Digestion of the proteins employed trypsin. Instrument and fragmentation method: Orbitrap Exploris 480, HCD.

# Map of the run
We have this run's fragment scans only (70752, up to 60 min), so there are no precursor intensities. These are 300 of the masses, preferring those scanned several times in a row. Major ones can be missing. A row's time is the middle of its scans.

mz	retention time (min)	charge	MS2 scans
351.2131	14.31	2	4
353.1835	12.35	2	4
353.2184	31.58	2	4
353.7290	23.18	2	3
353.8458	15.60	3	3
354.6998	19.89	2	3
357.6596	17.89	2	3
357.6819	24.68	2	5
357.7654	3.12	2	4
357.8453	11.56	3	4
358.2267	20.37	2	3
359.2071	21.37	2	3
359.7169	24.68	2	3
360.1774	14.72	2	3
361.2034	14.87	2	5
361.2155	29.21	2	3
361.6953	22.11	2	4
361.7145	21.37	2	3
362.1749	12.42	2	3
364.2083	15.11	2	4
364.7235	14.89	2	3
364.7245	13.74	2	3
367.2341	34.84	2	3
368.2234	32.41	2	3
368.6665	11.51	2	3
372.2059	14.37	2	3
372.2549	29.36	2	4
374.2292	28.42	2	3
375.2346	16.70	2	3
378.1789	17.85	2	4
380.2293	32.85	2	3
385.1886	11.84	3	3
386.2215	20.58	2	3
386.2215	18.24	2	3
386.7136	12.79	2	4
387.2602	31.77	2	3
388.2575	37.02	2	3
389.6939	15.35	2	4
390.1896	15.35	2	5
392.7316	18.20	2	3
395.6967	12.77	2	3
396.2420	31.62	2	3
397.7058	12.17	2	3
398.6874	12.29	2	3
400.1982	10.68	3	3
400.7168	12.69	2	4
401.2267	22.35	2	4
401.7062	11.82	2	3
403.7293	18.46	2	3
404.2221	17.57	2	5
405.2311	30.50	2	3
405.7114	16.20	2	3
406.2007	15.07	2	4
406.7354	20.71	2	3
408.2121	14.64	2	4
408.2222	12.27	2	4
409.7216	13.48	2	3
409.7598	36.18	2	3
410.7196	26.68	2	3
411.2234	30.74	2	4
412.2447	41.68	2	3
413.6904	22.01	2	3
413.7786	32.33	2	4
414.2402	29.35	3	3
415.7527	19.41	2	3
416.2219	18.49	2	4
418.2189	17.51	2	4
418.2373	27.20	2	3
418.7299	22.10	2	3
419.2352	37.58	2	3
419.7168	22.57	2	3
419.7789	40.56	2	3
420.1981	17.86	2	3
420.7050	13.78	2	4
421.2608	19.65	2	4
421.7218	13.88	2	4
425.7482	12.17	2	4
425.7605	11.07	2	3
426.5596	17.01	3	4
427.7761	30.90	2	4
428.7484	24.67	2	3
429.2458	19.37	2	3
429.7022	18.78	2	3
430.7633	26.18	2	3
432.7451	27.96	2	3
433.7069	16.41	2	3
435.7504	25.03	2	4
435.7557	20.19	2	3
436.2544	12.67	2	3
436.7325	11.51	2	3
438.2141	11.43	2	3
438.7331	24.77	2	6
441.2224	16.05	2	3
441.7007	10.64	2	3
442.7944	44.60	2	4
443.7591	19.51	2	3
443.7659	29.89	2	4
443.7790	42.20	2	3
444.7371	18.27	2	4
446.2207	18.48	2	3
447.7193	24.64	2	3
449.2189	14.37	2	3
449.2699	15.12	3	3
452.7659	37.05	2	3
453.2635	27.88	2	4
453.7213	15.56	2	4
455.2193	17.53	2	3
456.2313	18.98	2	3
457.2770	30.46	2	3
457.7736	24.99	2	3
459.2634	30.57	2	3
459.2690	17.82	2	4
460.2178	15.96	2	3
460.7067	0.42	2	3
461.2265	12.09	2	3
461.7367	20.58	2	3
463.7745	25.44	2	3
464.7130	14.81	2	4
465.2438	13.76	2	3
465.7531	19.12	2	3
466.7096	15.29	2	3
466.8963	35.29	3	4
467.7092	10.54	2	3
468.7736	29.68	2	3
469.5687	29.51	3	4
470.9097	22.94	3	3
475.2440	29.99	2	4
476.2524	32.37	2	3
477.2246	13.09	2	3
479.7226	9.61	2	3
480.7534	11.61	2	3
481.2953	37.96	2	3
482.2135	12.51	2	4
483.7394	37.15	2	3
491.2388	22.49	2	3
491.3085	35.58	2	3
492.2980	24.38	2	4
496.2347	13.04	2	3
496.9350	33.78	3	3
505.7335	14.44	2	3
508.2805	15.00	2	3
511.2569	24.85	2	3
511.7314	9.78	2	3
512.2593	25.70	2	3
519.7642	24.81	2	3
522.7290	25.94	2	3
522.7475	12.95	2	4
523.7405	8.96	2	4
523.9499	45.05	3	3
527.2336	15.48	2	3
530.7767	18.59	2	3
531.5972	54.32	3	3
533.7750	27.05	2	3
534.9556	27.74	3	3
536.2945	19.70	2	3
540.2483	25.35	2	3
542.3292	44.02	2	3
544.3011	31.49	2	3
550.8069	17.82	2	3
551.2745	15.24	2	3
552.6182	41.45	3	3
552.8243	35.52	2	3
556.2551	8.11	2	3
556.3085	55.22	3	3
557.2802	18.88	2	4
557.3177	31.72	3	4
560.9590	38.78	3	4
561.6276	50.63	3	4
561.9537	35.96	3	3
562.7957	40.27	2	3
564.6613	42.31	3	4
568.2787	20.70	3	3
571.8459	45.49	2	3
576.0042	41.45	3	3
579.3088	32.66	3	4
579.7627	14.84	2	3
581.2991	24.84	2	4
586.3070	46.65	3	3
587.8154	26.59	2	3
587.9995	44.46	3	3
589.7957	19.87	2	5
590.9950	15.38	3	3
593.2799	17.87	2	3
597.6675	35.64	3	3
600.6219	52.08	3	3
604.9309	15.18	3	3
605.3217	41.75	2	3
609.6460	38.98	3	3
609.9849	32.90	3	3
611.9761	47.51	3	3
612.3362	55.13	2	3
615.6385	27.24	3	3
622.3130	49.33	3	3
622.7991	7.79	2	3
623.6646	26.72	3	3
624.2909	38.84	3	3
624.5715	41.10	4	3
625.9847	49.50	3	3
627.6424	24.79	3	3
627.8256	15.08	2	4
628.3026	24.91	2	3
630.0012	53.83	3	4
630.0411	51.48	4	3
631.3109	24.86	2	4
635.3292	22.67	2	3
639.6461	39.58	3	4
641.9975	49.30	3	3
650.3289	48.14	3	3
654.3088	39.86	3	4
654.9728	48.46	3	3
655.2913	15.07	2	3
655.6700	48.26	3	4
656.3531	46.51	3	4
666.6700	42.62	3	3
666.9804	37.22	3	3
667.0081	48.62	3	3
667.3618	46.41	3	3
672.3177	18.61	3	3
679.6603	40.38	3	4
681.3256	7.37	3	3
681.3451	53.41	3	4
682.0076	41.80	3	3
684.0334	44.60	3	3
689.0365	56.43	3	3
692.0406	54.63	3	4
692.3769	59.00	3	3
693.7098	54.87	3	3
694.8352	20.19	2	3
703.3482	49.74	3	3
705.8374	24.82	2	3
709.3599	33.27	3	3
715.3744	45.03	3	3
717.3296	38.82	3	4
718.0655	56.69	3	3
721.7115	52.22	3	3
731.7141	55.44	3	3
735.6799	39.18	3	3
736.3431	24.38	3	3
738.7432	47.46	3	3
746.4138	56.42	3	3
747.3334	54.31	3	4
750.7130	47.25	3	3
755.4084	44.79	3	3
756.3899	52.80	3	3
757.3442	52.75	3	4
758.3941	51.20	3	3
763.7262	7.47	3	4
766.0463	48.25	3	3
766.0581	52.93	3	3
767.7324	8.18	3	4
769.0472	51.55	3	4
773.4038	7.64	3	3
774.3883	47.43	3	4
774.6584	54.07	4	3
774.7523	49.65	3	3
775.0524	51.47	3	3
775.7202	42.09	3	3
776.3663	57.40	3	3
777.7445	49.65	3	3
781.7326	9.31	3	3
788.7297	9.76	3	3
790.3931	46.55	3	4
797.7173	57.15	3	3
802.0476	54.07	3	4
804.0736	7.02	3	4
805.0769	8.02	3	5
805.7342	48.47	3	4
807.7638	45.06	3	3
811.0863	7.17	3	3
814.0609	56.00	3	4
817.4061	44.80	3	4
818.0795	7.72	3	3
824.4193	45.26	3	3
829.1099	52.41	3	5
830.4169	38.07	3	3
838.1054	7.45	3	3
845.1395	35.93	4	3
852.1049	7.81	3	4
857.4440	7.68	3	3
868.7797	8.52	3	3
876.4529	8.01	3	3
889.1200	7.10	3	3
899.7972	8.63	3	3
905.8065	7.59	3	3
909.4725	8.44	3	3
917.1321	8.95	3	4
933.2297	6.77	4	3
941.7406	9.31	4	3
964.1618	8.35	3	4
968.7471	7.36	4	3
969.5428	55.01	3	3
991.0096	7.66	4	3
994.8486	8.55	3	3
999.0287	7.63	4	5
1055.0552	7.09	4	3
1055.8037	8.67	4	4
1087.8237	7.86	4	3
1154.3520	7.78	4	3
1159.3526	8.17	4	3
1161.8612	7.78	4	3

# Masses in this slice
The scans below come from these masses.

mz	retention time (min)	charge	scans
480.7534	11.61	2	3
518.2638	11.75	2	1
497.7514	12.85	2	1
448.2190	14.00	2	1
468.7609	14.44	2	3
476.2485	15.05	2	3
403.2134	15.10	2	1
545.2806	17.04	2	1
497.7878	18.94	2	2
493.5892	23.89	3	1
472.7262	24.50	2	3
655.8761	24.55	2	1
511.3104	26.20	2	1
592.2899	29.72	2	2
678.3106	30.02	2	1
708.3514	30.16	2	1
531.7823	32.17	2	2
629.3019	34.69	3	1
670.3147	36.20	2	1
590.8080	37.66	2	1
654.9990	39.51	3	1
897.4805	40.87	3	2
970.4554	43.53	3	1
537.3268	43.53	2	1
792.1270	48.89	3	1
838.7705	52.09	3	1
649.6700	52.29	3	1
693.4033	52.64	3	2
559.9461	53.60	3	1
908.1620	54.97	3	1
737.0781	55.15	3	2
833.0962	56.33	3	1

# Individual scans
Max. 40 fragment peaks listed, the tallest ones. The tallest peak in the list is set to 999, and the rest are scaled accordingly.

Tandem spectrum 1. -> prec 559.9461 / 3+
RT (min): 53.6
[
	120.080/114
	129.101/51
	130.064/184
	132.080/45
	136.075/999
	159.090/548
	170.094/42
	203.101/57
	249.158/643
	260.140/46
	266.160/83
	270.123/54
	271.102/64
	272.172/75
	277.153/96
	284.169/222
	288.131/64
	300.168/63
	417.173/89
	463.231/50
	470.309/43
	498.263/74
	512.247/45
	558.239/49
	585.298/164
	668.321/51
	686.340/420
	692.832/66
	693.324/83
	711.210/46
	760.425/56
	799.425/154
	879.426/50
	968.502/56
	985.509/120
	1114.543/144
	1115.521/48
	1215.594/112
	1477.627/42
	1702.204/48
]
Top hit: YLWTEWLTSVDHK, very strong, 99%
Ions assigned:
y1-H2O	129.101
Y immonium	136.075
W immonium	159.090
a2	249.158
internal-WT-CO	260.140
y2-H2O	266.160
internal-WT-H2O	270.123
internal-LW-CO	272.172
b2	277.153
y2	284.169
internal-WT	288.131
internal-LW	300.168
internal-WTE	417.173
b3	463.231
y4	498.263
y5	585.298
y6	686.340
y11-NH3^2	692.832
b5	693.324
y7	799.425
y8	985.509
y9	1114.543
y10	1215.594

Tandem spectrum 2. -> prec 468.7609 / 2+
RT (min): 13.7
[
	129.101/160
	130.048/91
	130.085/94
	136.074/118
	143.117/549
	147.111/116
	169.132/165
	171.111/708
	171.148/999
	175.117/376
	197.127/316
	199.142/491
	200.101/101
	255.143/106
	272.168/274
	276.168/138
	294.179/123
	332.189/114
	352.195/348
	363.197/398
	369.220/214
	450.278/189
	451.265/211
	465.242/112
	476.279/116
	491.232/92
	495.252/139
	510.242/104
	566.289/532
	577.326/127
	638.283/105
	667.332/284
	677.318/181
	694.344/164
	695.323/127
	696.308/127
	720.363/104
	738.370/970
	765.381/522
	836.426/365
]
Top hit: VVATAYQGK, very strong, 99%
Ions assigned:
y1-H2O	129.101
y1-NH3	130.085
Y immonium	136.074
y1	147.111
a2	171.148
b2	199.142
y3	332.189
y4	495.252
y5	566.289
y6	667.332
y7-H2O	720.363
y7	738.370

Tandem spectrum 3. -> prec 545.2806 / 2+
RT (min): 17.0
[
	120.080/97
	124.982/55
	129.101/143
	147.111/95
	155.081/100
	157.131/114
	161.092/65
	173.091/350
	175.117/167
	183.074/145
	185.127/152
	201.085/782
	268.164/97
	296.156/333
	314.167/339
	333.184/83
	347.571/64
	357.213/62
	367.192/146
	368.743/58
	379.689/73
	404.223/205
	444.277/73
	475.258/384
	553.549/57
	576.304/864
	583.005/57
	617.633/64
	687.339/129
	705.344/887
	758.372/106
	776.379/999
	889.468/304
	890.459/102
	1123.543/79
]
Top hit: EALAETAATGR, very strong, 99%
Ions assigned:
internal-AL-CO	157.131
a2	173.091
y1	175.117
b2-H2O	183.074
internal-AL	185.127
b2	201.085
b3-H2O	296.156
b3	314.167
y3	333.184
b4-H2O	367.192
y8-H2O^2	379.689
y4	404.223
y5	475.258
y6	576.304
y7-H2O	687.339
y7	705.344
y8-H2O	758.372
y8	776.379
y9	889.468

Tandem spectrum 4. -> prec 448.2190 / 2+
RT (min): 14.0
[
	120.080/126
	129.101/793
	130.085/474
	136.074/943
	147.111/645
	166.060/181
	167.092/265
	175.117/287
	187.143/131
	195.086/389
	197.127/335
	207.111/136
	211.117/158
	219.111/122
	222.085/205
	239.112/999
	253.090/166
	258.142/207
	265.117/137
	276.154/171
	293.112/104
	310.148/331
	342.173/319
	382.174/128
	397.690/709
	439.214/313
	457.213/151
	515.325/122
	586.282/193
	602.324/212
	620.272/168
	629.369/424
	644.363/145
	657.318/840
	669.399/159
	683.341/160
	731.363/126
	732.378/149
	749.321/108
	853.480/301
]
Top hit: THAFYEK, very strong, 99%
Ions assigned:
F immonium	120.080
y1-H2O	129.101
y1-NH3	130.085
Y immonium	136.074
y1	147.111
a2	211.117
internal-AF	219.111
b2	239.112
y2-H2O	258.142
internal-YE-CO	265.117
y2	276.154
internal-YE	293.112
b3	310.148
internal-AFY	382.174
y6^2	397.690
y3	439.214
b4	457.213
y4	586.282
b5	620.272
y5	657.318
b6	749.321

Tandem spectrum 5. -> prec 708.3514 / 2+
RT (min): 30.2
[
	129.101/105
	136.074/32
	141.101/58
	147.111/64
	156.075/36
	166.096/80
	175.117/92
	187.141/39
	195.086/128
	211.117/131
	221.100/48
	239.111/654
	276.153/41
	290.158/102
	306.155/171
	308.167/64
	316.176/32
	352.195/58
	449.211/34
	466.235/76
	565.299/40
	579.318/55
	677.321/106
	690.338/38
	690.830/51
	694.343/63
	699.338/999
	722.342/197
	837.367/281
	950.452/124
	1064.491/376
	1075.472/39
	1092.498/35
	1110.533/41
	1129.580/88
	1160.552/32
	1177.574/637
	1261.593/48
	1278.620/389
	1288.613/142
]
Top hit: HTLNIDTVSEMR, very strong, 99%
Ions assigned:
y1	175.117
a2	211.117
b2-H2O	221.100
b2	239.111
y2	306.155
b3	352.195
b4-NH3	449.211
b4	466.235
b5	579.318
b6-NH3	677.321
b6	694.343
precursor-H2O^2	699.338
y6	722.342
y7	837.367
y8	950.452
y9	1064.491
b10	1110.533
y10-NH3	1160.552
y10	1177.574
y11-NH3	1261.593
y11	1278.620

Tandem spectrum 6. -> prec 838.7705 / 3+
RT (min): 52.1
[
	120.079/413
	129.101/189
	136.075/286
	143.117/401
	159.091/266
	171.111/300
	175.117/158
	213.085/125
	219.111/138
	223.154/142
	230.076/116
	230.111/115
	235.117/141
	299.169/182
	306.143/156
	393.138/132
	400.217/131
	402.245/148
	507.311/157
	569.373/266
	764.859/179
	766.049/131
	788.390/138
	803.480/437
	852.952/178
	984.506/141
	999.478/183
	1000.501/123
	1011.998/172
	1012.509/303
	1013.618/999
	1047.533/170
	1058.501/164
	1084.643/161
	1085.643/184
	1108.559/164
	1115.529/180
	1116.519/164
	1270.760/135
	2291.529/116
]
Top hit: AVQTFDFM[Oxidation]TADWAPLPHPLLAR at M+1, strong, 85% or something unlisted, very weak, 15%
Ions assigned:
F immonium	120.079
a2	143.117
W immonium	159.091
b2	171.111
y1	175.117
internal-QT	230.111
internal-PH	235.117
b3	299.169
b4	400.217
y7^2	402.245
y9^2	507.311
y5	569.373
y7	803.480
y15^2	852.952
y9	1013.618
y10	1084.643
y10 M+1	1085.643

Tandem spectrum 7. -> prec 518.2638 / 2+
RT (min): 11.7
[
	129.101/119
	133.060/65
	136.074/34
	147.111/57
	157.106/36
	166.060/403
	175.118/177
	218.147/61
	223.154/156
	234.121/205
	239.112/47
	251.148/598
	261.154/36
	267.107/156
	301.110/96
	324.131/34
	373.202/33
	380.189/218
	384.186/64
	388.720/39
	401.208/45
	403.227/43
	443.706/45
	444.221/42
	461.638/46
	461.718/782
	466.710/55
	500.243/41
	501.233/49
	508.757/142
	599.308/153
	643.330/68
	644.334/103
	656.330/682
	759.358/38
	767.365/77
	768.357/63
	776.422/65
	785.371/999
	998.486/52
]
Top hit: IHEGPTPER, very strong, 99%
Ions assigned:
y1-H2O	157.106
y1	175.118
a2	223.154
internal-HE-CO	239.112
b2	251.148
internal-HE	267.107
b3	380.189
y3-NH3	384.186
y3	401.208
y8^2	461.718
y5	599.308
y6	656.330
y7-H2O	767.365
y7	785.371

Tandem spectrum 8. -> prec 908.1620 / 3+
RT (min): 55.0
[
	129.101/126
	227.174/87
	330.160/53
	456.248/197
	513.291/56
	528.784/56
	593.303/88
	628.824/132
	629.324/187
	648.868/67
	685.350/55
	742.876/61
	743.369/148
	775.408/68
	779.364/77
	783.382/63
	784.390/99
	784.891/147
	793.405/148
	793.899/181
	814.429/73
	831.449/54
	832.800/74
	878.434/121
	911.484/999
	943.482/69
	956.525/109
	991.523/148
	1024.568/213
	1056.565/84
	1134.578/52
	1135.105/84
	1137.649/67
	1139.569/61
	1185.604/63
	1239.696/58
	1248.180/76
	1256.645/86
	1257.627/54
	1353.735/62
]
Top hit: KEGNASGVSLLEALDTILPPTRPTDK, strong, 90%
Ions assigned:
y1-H2O	129.101
internal-LL	227.174
y8^2	456.248
b11^2	528.784
b12^2	593.303
b13^2	628.824
b13^2 M+1	629.324
b15^2	742.876
b8	743.369
b16-H2O^2	784.390
b16-NH3^2	784.891
b16^2	793.405
y7	814.429
y8	911.484
b10	943.482
y9	1024.568
b11	1056.565
y10	1137.649
b12	1185.604
b13	1256.645
y12	1353.735

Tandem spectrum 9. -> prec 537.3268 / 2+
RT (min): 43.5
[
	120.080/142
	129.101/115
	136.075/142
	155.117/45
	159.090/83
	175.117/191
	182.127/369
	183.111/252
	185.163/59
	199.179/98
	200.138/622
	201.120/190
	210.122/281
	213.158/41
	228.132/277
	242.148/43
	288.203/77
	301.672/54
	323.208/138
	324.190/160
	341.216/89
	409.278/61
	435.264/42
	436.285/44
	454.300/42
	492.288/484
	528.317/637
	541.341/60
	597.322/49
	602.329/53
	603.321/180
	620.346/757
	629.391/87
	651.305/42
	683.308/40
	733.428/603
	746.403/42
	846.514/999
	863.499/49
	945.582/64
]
Top hit: QVLIQGFLR, very strong, 99%
Ions assigned:
F immonium	120.080
y1	175.117
internal-VL-CO	185.163
a2	200.138
b2-H2O	210.122
internal-VL	213.158
b2	228.132
internal-IQ	242.148
y2	288.203
b3-H2O	323.208
b3-NH3	324.190
b3	341.216
y3	435.264
b4-H2O	436.285
b4	454.300
y4	492.288
precursor-H2O^2	528.317
y5-NH3	603.321
y5	620.346
y6	733.428
y7	846.514
y8	945.582

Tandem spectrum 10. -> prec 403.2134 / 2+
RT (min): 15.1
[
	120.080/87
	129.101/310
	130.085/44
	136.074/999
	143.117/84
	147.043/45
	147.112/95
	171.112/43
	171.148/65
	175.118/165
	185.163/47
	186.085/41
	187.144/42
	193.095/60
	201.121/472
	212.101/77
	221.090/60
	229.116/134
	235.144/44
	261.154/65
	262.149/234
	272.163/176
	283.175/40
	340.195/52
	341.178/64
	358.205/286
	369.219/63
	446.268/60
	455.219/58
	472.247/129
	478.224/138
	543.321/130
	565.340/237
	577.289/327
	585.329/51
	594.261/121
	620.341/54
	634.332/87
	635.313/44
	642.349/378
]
Top hit: YGINPNK, very strong, 99%
Ions assigned:
y1-H2O	129.101
y1-NH3	130.085
Y immonium	136.074
internal-GI-CO	143.117
y1	147.112
internal-GI	171.112
a2	193.095
internal-NP	212.101
b2	221.090
y2	261.154
y3-H2O	340.195
y3-NH3	341.178
y3	358.205
y4-NH3	455.219
y4	472.247
y5	585.329
y6	642.349

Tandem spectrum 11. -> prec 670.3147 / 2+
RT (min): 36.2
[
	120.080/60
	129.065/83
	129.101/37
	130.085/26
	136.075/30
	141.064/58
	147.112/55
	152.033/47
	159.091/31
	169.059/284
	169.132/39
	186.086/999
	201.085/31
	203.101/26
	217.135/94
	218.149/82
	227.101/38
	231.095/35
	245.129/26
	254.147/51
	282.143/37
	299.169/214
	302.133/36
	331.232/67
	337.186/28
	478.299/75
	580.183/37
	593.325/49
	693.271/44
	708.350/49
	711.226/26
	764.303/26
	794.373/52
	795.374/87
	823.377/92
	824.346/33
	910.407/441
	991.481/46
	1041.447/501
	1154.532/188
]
Top hit: GQIMSDDDFLAK, very strong, 99%
Ions assigned:
F immonium	120.080
y1-H2O	129.101
y1-NH3	130.085
y1	147.112
b2-NH3	169.059
b2	186.086
internal-IM-CO	217.135
y2	218.149
internal-IM	245.129
b3-NH3	282.143
b3	299.169
y3	331.232
y4	478.299
y5	593.325
y6	708.350
y7	823.377
y8	910.407
y9	1041.447
y10	1154.532

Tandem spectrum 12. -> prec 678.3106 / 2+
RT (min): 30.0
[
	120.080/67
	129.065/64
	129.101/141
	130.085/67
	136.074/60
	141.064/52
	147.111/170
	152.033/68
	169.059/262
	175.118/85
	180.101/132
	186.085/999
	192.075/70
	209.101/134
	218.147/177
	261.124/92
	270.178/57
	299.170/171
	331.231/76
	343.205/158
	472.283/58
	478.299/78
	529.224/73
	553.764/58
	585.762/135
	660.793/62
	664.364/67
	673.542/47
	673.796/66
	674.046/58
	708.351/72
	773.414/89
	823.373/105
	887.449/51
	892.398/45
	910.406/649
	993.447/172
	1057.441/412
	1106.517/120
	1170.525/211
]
Relative to scan 11, this peptide measures about 15.99 Da heavier. Recurring here: that scan's b3, y1, y2, y3, y4, y6, y7 and y8. Moved by the same mass: scan 11's y9 to 1057.441, y10 to 1170.525.
Top hit: GQIM[Oxidation]SDDDFLAK, very strong, 99%
Ions assigned:
F immonium	120.080
y1-H2O	129.101
y1-NH3	130.085
y1	147.111
b2-NH3	169.059
b2	186.085
y2	218.147
internal-IM[Oxidation]	261.124
b3	299.170
y3	331.231
y4	478.299
y9^2	529.224
y10-CH4SO^2	553.764
y10^2	585.762
y6	708.351
y7	823.373
y8-H2O	892.398
y8	910.406
y9-CH4SO	993.447
y9	1057.441
y10	1170.525

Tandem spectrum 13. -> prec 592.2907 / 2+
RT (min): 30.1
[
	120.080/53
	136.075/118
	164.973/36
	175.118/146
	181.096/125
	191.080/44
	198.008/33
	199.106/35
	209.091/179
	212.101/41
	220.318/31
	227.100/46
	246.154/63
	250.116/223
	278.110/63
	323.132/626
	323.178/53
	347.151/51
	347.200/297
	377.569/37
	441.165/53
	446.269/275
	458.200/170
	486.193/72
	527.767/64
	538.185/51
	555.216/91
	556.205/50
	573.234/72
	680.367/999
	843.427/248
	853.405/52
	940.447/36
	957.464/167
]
Top hit: EPNYSFVTAR, very strong, 99%
Ions assigned:
F immonium	120.080
Y immonium	136.075
y1	175.118
a2	199.106
b2-H2O	209.091
internal-PN	212.101
b2	227.100
y2	246.154
internal-NY-CO	250.116
internal-NY	278.110
b3-H2O	323.132
y3	347.200
y4	446.269
b4-H2O	486.193
y9^2	527.767
y6	680.367
y7	843.427
y8-NH3	940.447
y8	957.464

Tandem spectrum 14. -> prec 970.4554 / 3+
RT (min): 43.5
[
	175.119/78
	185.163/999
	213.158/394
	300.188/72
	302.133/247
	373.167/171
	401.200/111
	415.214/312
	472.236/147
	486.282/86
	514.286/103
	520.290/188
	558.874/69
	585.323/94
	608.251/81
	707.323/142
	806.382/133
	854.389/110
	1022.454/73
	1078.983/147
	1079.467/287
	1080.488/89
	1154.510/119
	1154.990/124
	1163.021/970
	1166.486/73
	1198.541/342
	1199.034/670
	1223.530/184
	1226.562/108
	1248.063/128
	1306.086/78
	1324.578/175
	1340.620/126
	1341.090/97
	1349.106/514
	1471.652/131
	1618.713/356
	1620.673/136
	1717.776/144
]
Top hit: no confident match

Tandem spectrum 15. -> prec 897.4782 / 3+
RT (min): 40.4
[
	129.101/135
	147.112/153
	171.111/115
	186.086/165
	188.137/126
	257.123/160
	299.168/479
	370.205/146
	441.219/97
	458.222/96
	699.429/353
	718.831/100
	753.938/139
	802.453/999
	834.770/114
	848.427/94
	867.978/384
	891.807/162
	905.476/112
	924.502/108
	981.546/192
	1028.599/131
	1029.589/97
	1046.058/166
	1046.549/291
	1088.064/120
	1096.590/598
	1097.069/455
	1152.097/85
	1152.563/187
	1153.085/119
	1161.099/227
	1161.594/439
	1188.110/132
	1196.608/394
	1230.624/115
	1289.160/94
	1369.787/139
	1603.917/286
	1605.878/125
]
Top hit: LGQAETENLMPHDLINSKPISAAIK, very strong, 99%
Ions assigned:
y1-H2O	129.101
y1	147.112
b2	171.111
internal-GQ	186.086
internal-GQA	257.123
b3	299.168
b4	370.205
internal-TENL	458.222
y7	699.429
b13^2	718.831
y14^2	753.938
y15^2	802.453
y16^2	867.978
precursor-NH3^3	891.807
y17^2	924.502
y18^2	981.546
y10	1028.599
y19^2	1046.058
y20-NH3^2	1088.064
y20^2	1096.590
y21-H2O^2	1152.097
y21^2	1161.099
y21^2 M+1	1161.594
y22-NH3^2	1188.110
y22^2	1196.608
y24^2	1289.160
y13	1369.787
y15	1603.917

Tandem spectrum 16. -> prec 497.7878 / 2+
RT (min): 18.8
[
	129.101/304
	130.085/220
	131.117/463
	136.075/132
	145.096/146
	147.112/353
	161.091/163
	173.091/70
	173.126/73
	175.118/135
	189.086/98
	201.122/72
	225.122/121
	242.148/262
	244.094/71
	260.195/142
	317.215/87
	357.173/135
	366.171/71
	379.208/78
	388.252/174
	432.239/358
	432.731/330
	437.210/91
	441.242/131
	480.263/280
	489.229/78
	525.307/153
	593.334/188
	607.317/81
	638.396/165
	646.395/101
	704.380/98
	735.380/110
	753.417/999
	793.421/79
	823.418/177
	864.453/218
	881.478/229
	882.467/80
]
Top hit: LQDLHAGLK, very strong, 99%
Ions assigned:
y1-H2O	129.101
y1-NH3	130.085
y1	147.112
b2-NH3	225.122
b2	242.148
y2	260.195
y3	317.215
b3	357.173
internal-LHAG	379.208
y4	388.252
y8-H2O^2	432.239
y8-NH3^2	432.731
internal-DLHA	437.210
y8^2	441.242
y5	525.307
b5	607.317
y6	638.396
b7	735.380
y7	753.417
y8-NH3	864.453
y8	881.478

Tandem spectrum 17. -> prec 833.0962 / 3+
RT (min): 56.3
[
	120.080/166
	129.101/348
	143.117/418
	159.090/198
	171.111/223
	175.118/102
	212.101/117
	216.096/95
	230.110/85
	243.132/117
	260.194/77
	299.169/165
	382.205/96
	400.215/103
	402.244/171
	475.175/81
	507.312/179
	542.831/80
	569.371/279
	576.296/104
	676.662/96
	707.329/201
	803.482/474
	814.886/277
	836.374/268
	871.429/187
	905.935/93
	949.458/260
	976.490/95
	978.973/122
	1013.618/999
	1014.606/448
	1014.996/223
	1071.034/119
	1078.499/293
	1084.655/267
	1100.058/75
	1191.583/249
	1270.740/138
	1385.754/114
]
Top hit: AVQTFDFMTADWAPLPHPLLAR, strong, 90%
Ions assigned:
F immonium	120.080
a2	143.117
W immonium	159.090
b2	171.111
y1	175.118
internal-QT-H2O	212.101
internal-QT	230.110
b3	299.169
b4-H2O	382.205
b4	400.215
y7^2	402.244
y9^2	507.312
y10^2	542.831
y5	569.371
y7	803.482
y9	1013.618
y10	1084.655
y11	1270.740
y12	1385.754

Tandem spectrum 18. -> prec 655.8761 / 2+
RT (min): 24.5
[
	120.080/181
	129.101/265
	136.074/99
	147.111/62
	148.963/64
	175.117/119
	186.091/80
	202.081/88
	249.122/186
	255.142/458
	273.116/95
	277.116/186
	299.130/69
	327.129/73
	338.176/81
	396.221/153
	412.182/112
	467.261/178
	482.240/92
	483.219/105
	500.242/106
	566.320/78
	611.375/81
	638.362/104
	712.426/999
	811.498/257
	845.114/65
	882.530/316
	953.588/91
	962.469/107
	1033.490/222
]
Top hit: GVSNAAVPAGAVAVK, strong, 90%
Ions assigned:
a2	129.101
y1	147.111
internal-SN	202.081
internal-SNA	273.116
internal-PAGAV	396.221
b5-NH3	412.182
internal-PAGAVA	467.261
b6-NH3	483.219
b6	500.242
y8	712.426
y9	811.498
y10	882.530

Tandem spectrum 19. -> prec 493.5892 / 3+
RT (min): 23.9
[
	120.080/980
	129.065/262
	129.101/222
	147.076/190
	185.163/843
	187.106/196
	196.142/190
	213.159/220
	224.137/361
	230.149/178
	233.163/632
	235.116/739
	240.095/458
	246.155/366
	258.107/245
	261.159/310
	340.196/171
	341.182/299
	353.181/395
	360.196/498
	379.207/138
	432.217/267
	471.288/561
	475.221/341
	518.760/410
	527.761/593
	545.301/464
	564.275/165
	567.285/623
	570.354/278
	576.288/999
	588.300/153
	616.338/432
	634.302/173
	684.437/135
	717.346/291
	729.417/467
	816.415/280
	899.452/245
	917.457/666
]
Top hit: IVDPHTVEIN[Deamidated]GQR, very strong, 99%
Ions assigned:
a2	185.163
b2	213.159
y3	360.196
y4	475.221
y9-H2O^2	518.760
y9^2	527.761
internal-PHTVE	564.275
y10-H2O^2	567.285
y10^2	576.288
y5	588.300
y6	717.346
y7	816.415
y8-H2O	899.452
y8	917.457

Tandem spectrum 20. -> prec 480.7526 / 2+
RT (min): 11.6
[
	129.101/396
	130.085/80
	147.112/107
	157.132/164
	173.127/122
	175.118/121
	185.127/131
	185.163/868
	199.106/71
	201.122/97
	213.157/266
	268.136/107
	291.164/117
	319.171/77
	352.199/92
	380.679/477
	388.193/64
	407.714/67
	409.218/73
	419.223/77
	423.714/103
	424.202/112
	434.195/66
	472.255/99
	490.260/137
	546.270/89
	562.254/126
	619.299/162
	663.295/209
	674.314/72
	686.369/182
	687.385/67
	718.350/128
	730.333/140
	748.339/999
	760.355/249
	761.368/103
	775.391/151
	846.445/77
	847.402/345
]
Top hit: LVEEAQGSK, very strong, 99%
Ions assigned:
y1-H2O	129.101
y1-NH3	130.085
y1	147.112
a2	185.163
b2	213.157
y3	291.164
y4	419.223
y8^2	424.202
y5-H2O	472.255
y5	490.260
y6	619.299
y7-H2O	730.333
y7	748.339
y8	847.402

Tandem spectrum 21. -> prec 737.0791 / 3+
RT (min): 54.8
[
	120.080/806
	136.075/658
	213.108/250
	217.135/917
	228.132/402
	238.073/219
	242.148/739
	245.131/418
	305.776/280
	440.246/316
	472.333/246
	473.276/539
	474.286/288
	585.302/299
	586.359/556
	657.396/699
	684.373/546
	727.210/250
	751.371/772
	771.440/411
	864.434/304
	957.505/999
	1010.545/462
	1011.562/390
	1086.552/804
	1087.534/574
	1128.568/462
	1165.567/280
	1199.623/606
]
Top hit: MISGPVVVQVLEGENAIALNR, strong, 90%
Ions assigned:
a2	217.135
internal-VQ	228.132
b2	245.131
y4	473.276
b6	585.302
y5	586.359
y6	657.396
b7	684.373
y7	771.440
y9	957.505
b10	1010.545
y10	1086.552
y11	1199.623

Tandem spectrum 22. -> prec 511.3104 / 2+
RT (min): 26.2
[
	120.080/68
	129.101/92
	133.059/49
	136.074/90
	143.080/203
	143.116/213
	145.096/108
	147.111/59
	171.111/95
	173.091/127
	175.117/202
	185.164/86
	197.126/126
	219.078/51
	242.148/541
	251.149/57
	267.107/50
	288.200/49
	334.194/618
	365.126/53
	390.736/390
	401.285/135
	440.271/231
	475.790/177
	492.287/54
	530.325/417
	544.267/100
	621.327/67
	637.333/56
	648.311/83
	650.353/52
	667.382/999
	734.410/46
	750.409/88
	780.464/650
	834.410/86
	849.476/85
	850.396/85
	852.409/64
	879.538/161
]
Top hit: AAVLHEIIR, very strong, 99%
Ions assigned:
b2	143.080
internal-AV-CO	143.116
internal-AV	171.111
y1	175.117
b3	242.148
internal-LH	251.149
internal-HE	267.107
y2	288.200
y5^2	334.194
y6^2	390.736
y3	401.285
y7^2	440.271
y8^2	475.790
b5	492.287
y4	530.325
b6	621.327
y5-NH3	650.353
y5	667.382
b7	734.410
y6	780.464
y7	879.538

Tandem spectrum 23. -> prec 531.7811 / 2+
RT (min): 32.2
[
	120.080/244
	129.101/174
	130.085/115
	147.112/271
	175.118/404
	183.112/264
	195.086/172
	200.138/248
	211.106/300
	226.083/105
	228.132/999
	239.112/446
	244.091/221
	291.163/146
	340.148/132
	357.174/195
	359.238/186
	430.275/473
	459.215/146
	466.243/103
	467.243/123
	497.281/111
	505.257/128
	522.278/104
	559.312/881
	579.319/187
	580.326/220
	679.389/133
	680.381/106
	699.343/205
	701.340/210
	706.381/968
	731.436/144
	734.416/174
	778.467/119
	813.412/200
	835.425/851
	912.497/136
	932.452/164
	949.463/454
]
Top hit: LNEFEAAIR, very strong, 99%
Ions assigned:
F immonium	120.080
y1	175.118
a2	200.138
b2-NH3	211.106
b2	228.132
internal-NE	244.091
b3-NH3	340.148
b3	357.174
y3	359.238
y4	430.275
y5	559.312
y6	706.381
y7	835.425
y8-NH3	932.452
y8	949.463

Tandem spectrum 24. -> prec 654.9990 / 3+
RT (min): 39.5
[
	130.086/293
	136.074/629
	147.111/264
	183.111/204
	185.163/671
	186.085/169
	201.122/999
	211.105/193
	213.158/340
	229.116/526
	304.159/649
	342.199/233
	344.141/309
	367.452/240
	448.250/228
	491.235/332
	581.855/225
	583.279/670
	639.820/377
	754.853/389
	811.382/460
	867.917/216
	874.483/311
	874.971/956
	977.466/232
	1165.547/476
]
Top hit: EVLLDDLPSPHGTIGDER, strong, 90%
Ions assigned:
internal-VL-CO	185.163
a2	201.122
b2-H2O	211.105
internal-VL	213.158
b2	229.116
y2	304.159
b3	342.199
internal-LDD	344.141
y9^2	491.235
y11^2	583.279
y12^2	639.820
y15^2	811.382
y11	1165.547

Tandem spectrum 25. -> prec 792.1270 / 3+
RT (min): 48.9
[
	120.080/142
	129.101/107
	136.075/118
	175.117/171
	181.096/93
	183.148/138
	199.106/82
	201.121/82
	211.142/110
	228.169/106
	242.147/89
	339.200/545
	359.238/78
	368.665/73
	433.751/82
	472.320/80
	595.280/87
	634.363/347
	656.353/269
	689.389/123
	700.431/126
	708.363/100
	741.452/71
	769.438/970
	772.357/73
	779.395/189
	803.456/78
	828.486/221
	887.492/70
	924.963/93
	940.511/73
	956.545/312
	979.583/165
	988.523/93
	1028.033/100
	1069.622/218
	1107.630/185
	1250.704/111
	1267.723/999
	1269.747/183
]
Top hit: KDEVLAIPLQPTLQQEVILAR, very strong, 99%
Ions assigned:
y1	175.117
internal-PT-H2O	181.096
internal-IP-CO	183.148
internal-PT	199.106
internal-IP	211.142
internal-LQ	242.147
internal-PLQ	339.200
y3	359.238
b8^2	433.751
y4	472.320
y11^2	634.363
b6	656.353
y12-H2O^2	689.389
y6	700.431
b7	769.438
y14^2	803.456
y7	828.486
y8	956.545
b9	979.583
y9	1069.622
b10	1107.630
y11-NH3	1250.704
y11	1267.723

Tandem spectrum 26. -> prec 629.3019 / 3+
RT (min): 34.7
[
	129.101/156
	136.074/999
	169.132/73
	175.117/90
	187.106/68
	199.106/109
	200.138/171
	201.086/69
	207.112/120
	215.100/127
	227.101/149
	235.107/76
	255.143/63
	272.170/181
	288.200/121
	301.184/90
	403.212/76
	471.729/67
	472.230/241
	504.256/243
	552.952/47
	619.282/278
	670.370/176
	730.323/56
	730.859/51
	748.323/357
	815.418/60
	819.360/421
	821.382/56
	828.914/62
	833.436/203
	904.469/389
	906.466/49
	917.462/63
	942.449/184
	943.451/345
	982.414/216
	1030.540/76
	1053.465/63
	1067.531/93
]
Top hit: KAVELEYAYAEDTMPR, very strong, 99%
Ions assigned:
Y immonium	136.074
y1	175.117
b2	200.138
internal-AE	201.086
internal-YA-CO	207.112
internal-YA	235.107
y2-NH3	255.143
y2	272.170
y3	403.212
y4	504.256
y5	619.282
b6	670.370
y6	748.323
b7-H2O	815.418
y7	819.360
b7	833.436
b8	904.469
precursor^2	943.451
y8	982.414
y9	1053.465
b9	1067.531

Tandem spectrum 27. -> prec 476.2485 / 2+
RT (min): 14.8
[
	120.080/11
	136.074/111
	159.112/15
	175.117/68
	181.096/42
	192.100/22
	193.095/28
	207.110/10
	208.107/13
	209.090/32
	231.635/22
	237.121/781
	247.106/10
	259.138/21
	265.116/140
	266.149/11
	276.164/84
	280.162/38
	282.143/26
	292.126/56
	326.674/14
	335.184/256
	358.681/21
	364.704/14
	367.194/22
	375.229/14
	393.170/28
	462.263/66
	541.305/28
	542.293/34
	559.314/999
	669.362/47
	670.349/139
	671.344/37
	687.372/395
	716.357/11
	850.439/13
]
Top hit: TYQPSVTR, very strong, 99%
Ions assigned:
Y immonium	136.074
y1	175.117
y4^2	231.635
a2	237.121
b2-H2O	247.106
y2-NH3	259.138
b2	265.116
y2	276.164
y5^2	280.162
internal-YQ	292.126
y6-H2O^2	335.184
y3	375.229
b3	393.170
y4	462.263
y5-H2O	541.305
y5-NH3	542.293
y5	559.314
y6-H2O	669.362
y6-NH3	670.349
y6	687.372
y7	850.439

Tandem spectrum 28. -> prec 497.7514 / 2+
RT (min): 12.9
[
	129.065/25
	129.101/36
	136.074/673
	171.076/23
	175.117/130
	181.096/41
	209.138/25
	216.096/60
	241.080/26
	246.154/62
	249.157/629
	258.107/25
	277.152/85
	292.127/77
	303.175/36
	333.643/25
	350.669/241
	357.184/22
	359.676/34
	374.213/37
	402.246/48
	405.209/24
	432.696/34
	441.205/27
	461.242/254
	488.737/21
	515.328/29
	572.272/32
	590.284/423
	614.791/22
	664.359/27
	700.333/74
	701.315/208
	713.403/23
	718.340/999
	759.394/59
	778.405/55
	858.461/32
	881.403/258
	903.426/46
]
Top hit: LYQESQAR, very strong, 99%
Ions assigned:
Y immonium	136.074
y1	175.117
internal-SQ	216.096
y2	246.154
a2	249.157
internal-QE	258.107
b2	277.152
internal-YQ	292.127
y6-H2O^2	350.669
y3-NH3	357.184
y6^2	359.676
y3	374.213
b3	405.209
y7-NH3^2	432.696
y7^2	441.205
y4	461.242
precursor-H2O^2	488.737
y5-H2O	572.272
y5	590.284
y6-H2O	700.333
y6-NH3	701.315
y6	718.340
y7	881.403

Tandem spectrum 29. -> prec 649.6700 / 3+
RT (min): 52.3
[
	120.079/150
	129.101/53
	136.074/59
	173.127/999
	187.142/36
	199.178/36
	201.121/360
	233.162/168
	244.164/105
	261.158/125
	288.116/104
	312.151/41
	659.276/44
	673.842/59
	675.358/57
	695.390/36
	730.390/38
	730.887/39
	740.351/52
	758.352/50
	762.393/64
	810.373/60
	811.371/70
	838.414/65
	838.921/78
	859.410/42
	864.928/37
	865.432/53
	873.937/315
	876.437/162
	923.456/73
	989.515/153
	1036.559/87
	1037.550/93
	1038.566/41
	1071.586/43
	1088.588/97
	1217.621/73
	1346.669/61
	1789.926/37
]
Top hit: SLADTLEEVLNSSTDKPK, very strong, 99%
Ions assigned:
y1-H2O	129.101
a2	173.127
b2	201.121
y2	244.164
internal-ADT	288.116
y12^2	673.842
y6	675.358
y13^2	730.390
y13^2 M+1	730.887
y7	762.393
y15^2	838.414
y15^2 M+1	838.921
b8	859.410
y16-H2O^2	864.928
y16-NH3^2	865.432
y16^2	873.937
y8	876.437
y9	989.515
y10	1088.588
y11	1217.621
y12	1346.669

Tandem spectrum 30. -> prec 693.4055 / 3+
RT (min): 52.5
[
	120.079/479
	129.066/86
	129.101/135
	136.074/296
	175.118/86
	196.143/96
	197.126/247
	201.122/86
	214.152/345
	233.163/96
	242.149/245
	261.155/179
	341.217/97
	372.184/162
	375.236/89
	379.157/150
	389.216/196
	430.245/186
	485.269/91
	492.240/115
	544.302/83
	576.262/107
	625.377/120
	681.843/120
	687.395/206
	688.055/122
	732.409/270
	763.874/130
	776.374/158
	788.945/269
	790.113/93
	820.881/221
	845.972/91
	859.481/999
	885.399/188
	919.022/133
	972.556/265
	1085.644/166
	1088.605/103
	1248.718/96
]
Top hit: QLFILSQYLLPHHLLSR, strong, 90%
Ions assigned:
F immonium	120.079
Y immonium	136.074
y1	175.118
internal-LS	201.122
a2	214.152
b2	242.149
b3-NH3	372.184
y3	375.236
internal-SQY	379.157
b3	389.216
y7^2	430.245
b4-NH3	485.269
internal-LSQY	492.240
y5	625.377
precursor-H2O^3	687.395
y12^2	732.409
y13^2	788.945
y7	859.481
y15^2	919.022
y8	972.556
y9	1085.644
b9-H2O	1088.605
y10	1248.718

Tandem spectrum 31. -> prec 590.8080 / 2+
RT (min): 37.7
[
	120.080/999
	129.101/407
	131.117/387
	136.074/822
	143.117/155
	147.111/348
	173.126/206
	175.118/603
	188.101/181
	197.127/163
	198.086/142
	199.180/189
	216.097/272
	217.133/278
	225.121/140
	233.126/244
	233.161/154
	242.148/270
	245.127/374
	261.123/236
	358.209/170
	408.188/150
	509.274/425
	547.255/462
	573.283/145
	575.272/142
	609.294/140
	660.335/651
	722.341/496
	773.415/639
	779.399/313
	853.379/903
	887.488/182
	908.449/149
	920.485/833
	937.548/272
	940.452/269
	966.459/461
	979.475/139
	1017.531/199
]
Top hit: YPFLLSNGNR, very strong, 99%
Ions assigned:
F immonium	120.080
Y immonium	136.074
y1	175.118
internal-PF-CO	217.133
a2	233.126
internal-PF	245.127
b2	261.123
internal-PFL	358.209
b3	408.188
y9^2	509.274
y5	547.255
y6	660.335
y7	773.415
y8	920.485
y9	1017.531

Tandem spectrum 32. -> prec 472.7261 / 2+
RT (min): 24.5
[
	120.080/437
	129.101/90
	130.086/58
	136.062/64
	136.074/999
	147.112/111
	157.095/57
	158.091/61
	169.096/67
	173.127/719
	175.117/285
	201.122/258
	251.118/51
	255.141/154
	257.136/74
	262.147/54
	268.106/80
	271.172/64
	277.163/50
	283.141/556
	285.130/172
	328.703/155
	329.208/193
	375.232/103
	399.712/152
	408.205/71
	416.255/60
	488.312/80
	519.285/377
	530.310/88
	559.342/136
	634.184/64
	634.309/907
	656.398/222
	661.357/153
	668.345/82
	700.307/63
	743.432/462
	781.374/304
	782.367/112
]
Top hit: YFDGSLSR, very strong, 99%
Ions assigned:
F immonium	120.080
Y immonium	136.074
y1-NH3	158.091
internal-SL-CO	173.127
y1	175.117
internal-SL	201.122
y2	262.147
a2	283.141
y3	375.232
y5	519.285
y6	634.309
y7	781.374

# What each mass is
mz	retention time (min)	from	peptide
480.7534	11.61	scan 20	LVEEAQGSK
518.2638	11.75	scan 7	IHEGPTPER
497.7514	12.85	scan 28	LYQESQAR
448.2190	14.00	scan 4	THAFYEK
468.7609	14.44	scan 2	VVATAYQGK
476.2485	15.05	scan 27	TYQPSVTR
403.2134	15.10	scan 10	YGINPNK
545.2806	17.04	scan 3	EALAETAATGR
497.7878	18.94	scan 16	LQDLHAGLK
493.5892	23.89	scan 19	IVDPHTVEIN[Deamidated]GQR
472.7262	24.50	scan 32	YFDGSLSR
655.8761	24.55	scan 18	GVSNAAVPAGAVAVK
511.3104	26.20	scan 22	AAVLHEIIR
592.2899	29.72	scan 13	EPNYSFVTAR
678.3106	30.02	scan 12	GQIM[Oxidation]SDDDFLAK
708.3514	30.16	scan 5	HTLNIDTVSEMR
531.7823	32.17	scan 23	LNEFEAAIR
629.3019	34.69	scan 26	KAVELEYAYAEDTMPR
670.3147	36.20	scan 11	GQIMSDDDFLAK
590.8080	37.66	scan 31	YPFLLSNGNR
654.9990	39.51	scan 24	EVLLDDLPSPHGTIGDER
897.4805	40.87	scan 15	LGQAETENLMPHDLINSKPISAAIK
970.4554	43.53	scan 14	unassigned
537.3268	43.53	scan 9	QVLIQGFLR
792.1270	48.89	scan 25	KDEVLAIPLQPTLQQEVILAR
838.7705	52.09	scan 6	AVQTFDFM[Oxidation]TADWAPLPHPLLAR at M+1
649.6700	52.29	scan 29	SLADTLEEVLNSSTDKPK
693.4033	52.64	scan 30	QLFILSQYLLPHHLLSR
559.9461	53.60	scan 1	YLWTEWLTSVDHK
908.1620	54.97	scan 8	KEGNASGVSLLEALDTILPPTRPTDK
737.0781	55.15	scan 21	MISGPVVVQVLEGENAIALNR
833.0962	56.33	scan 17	AVQTFDFMTADWAPLPHPLLAR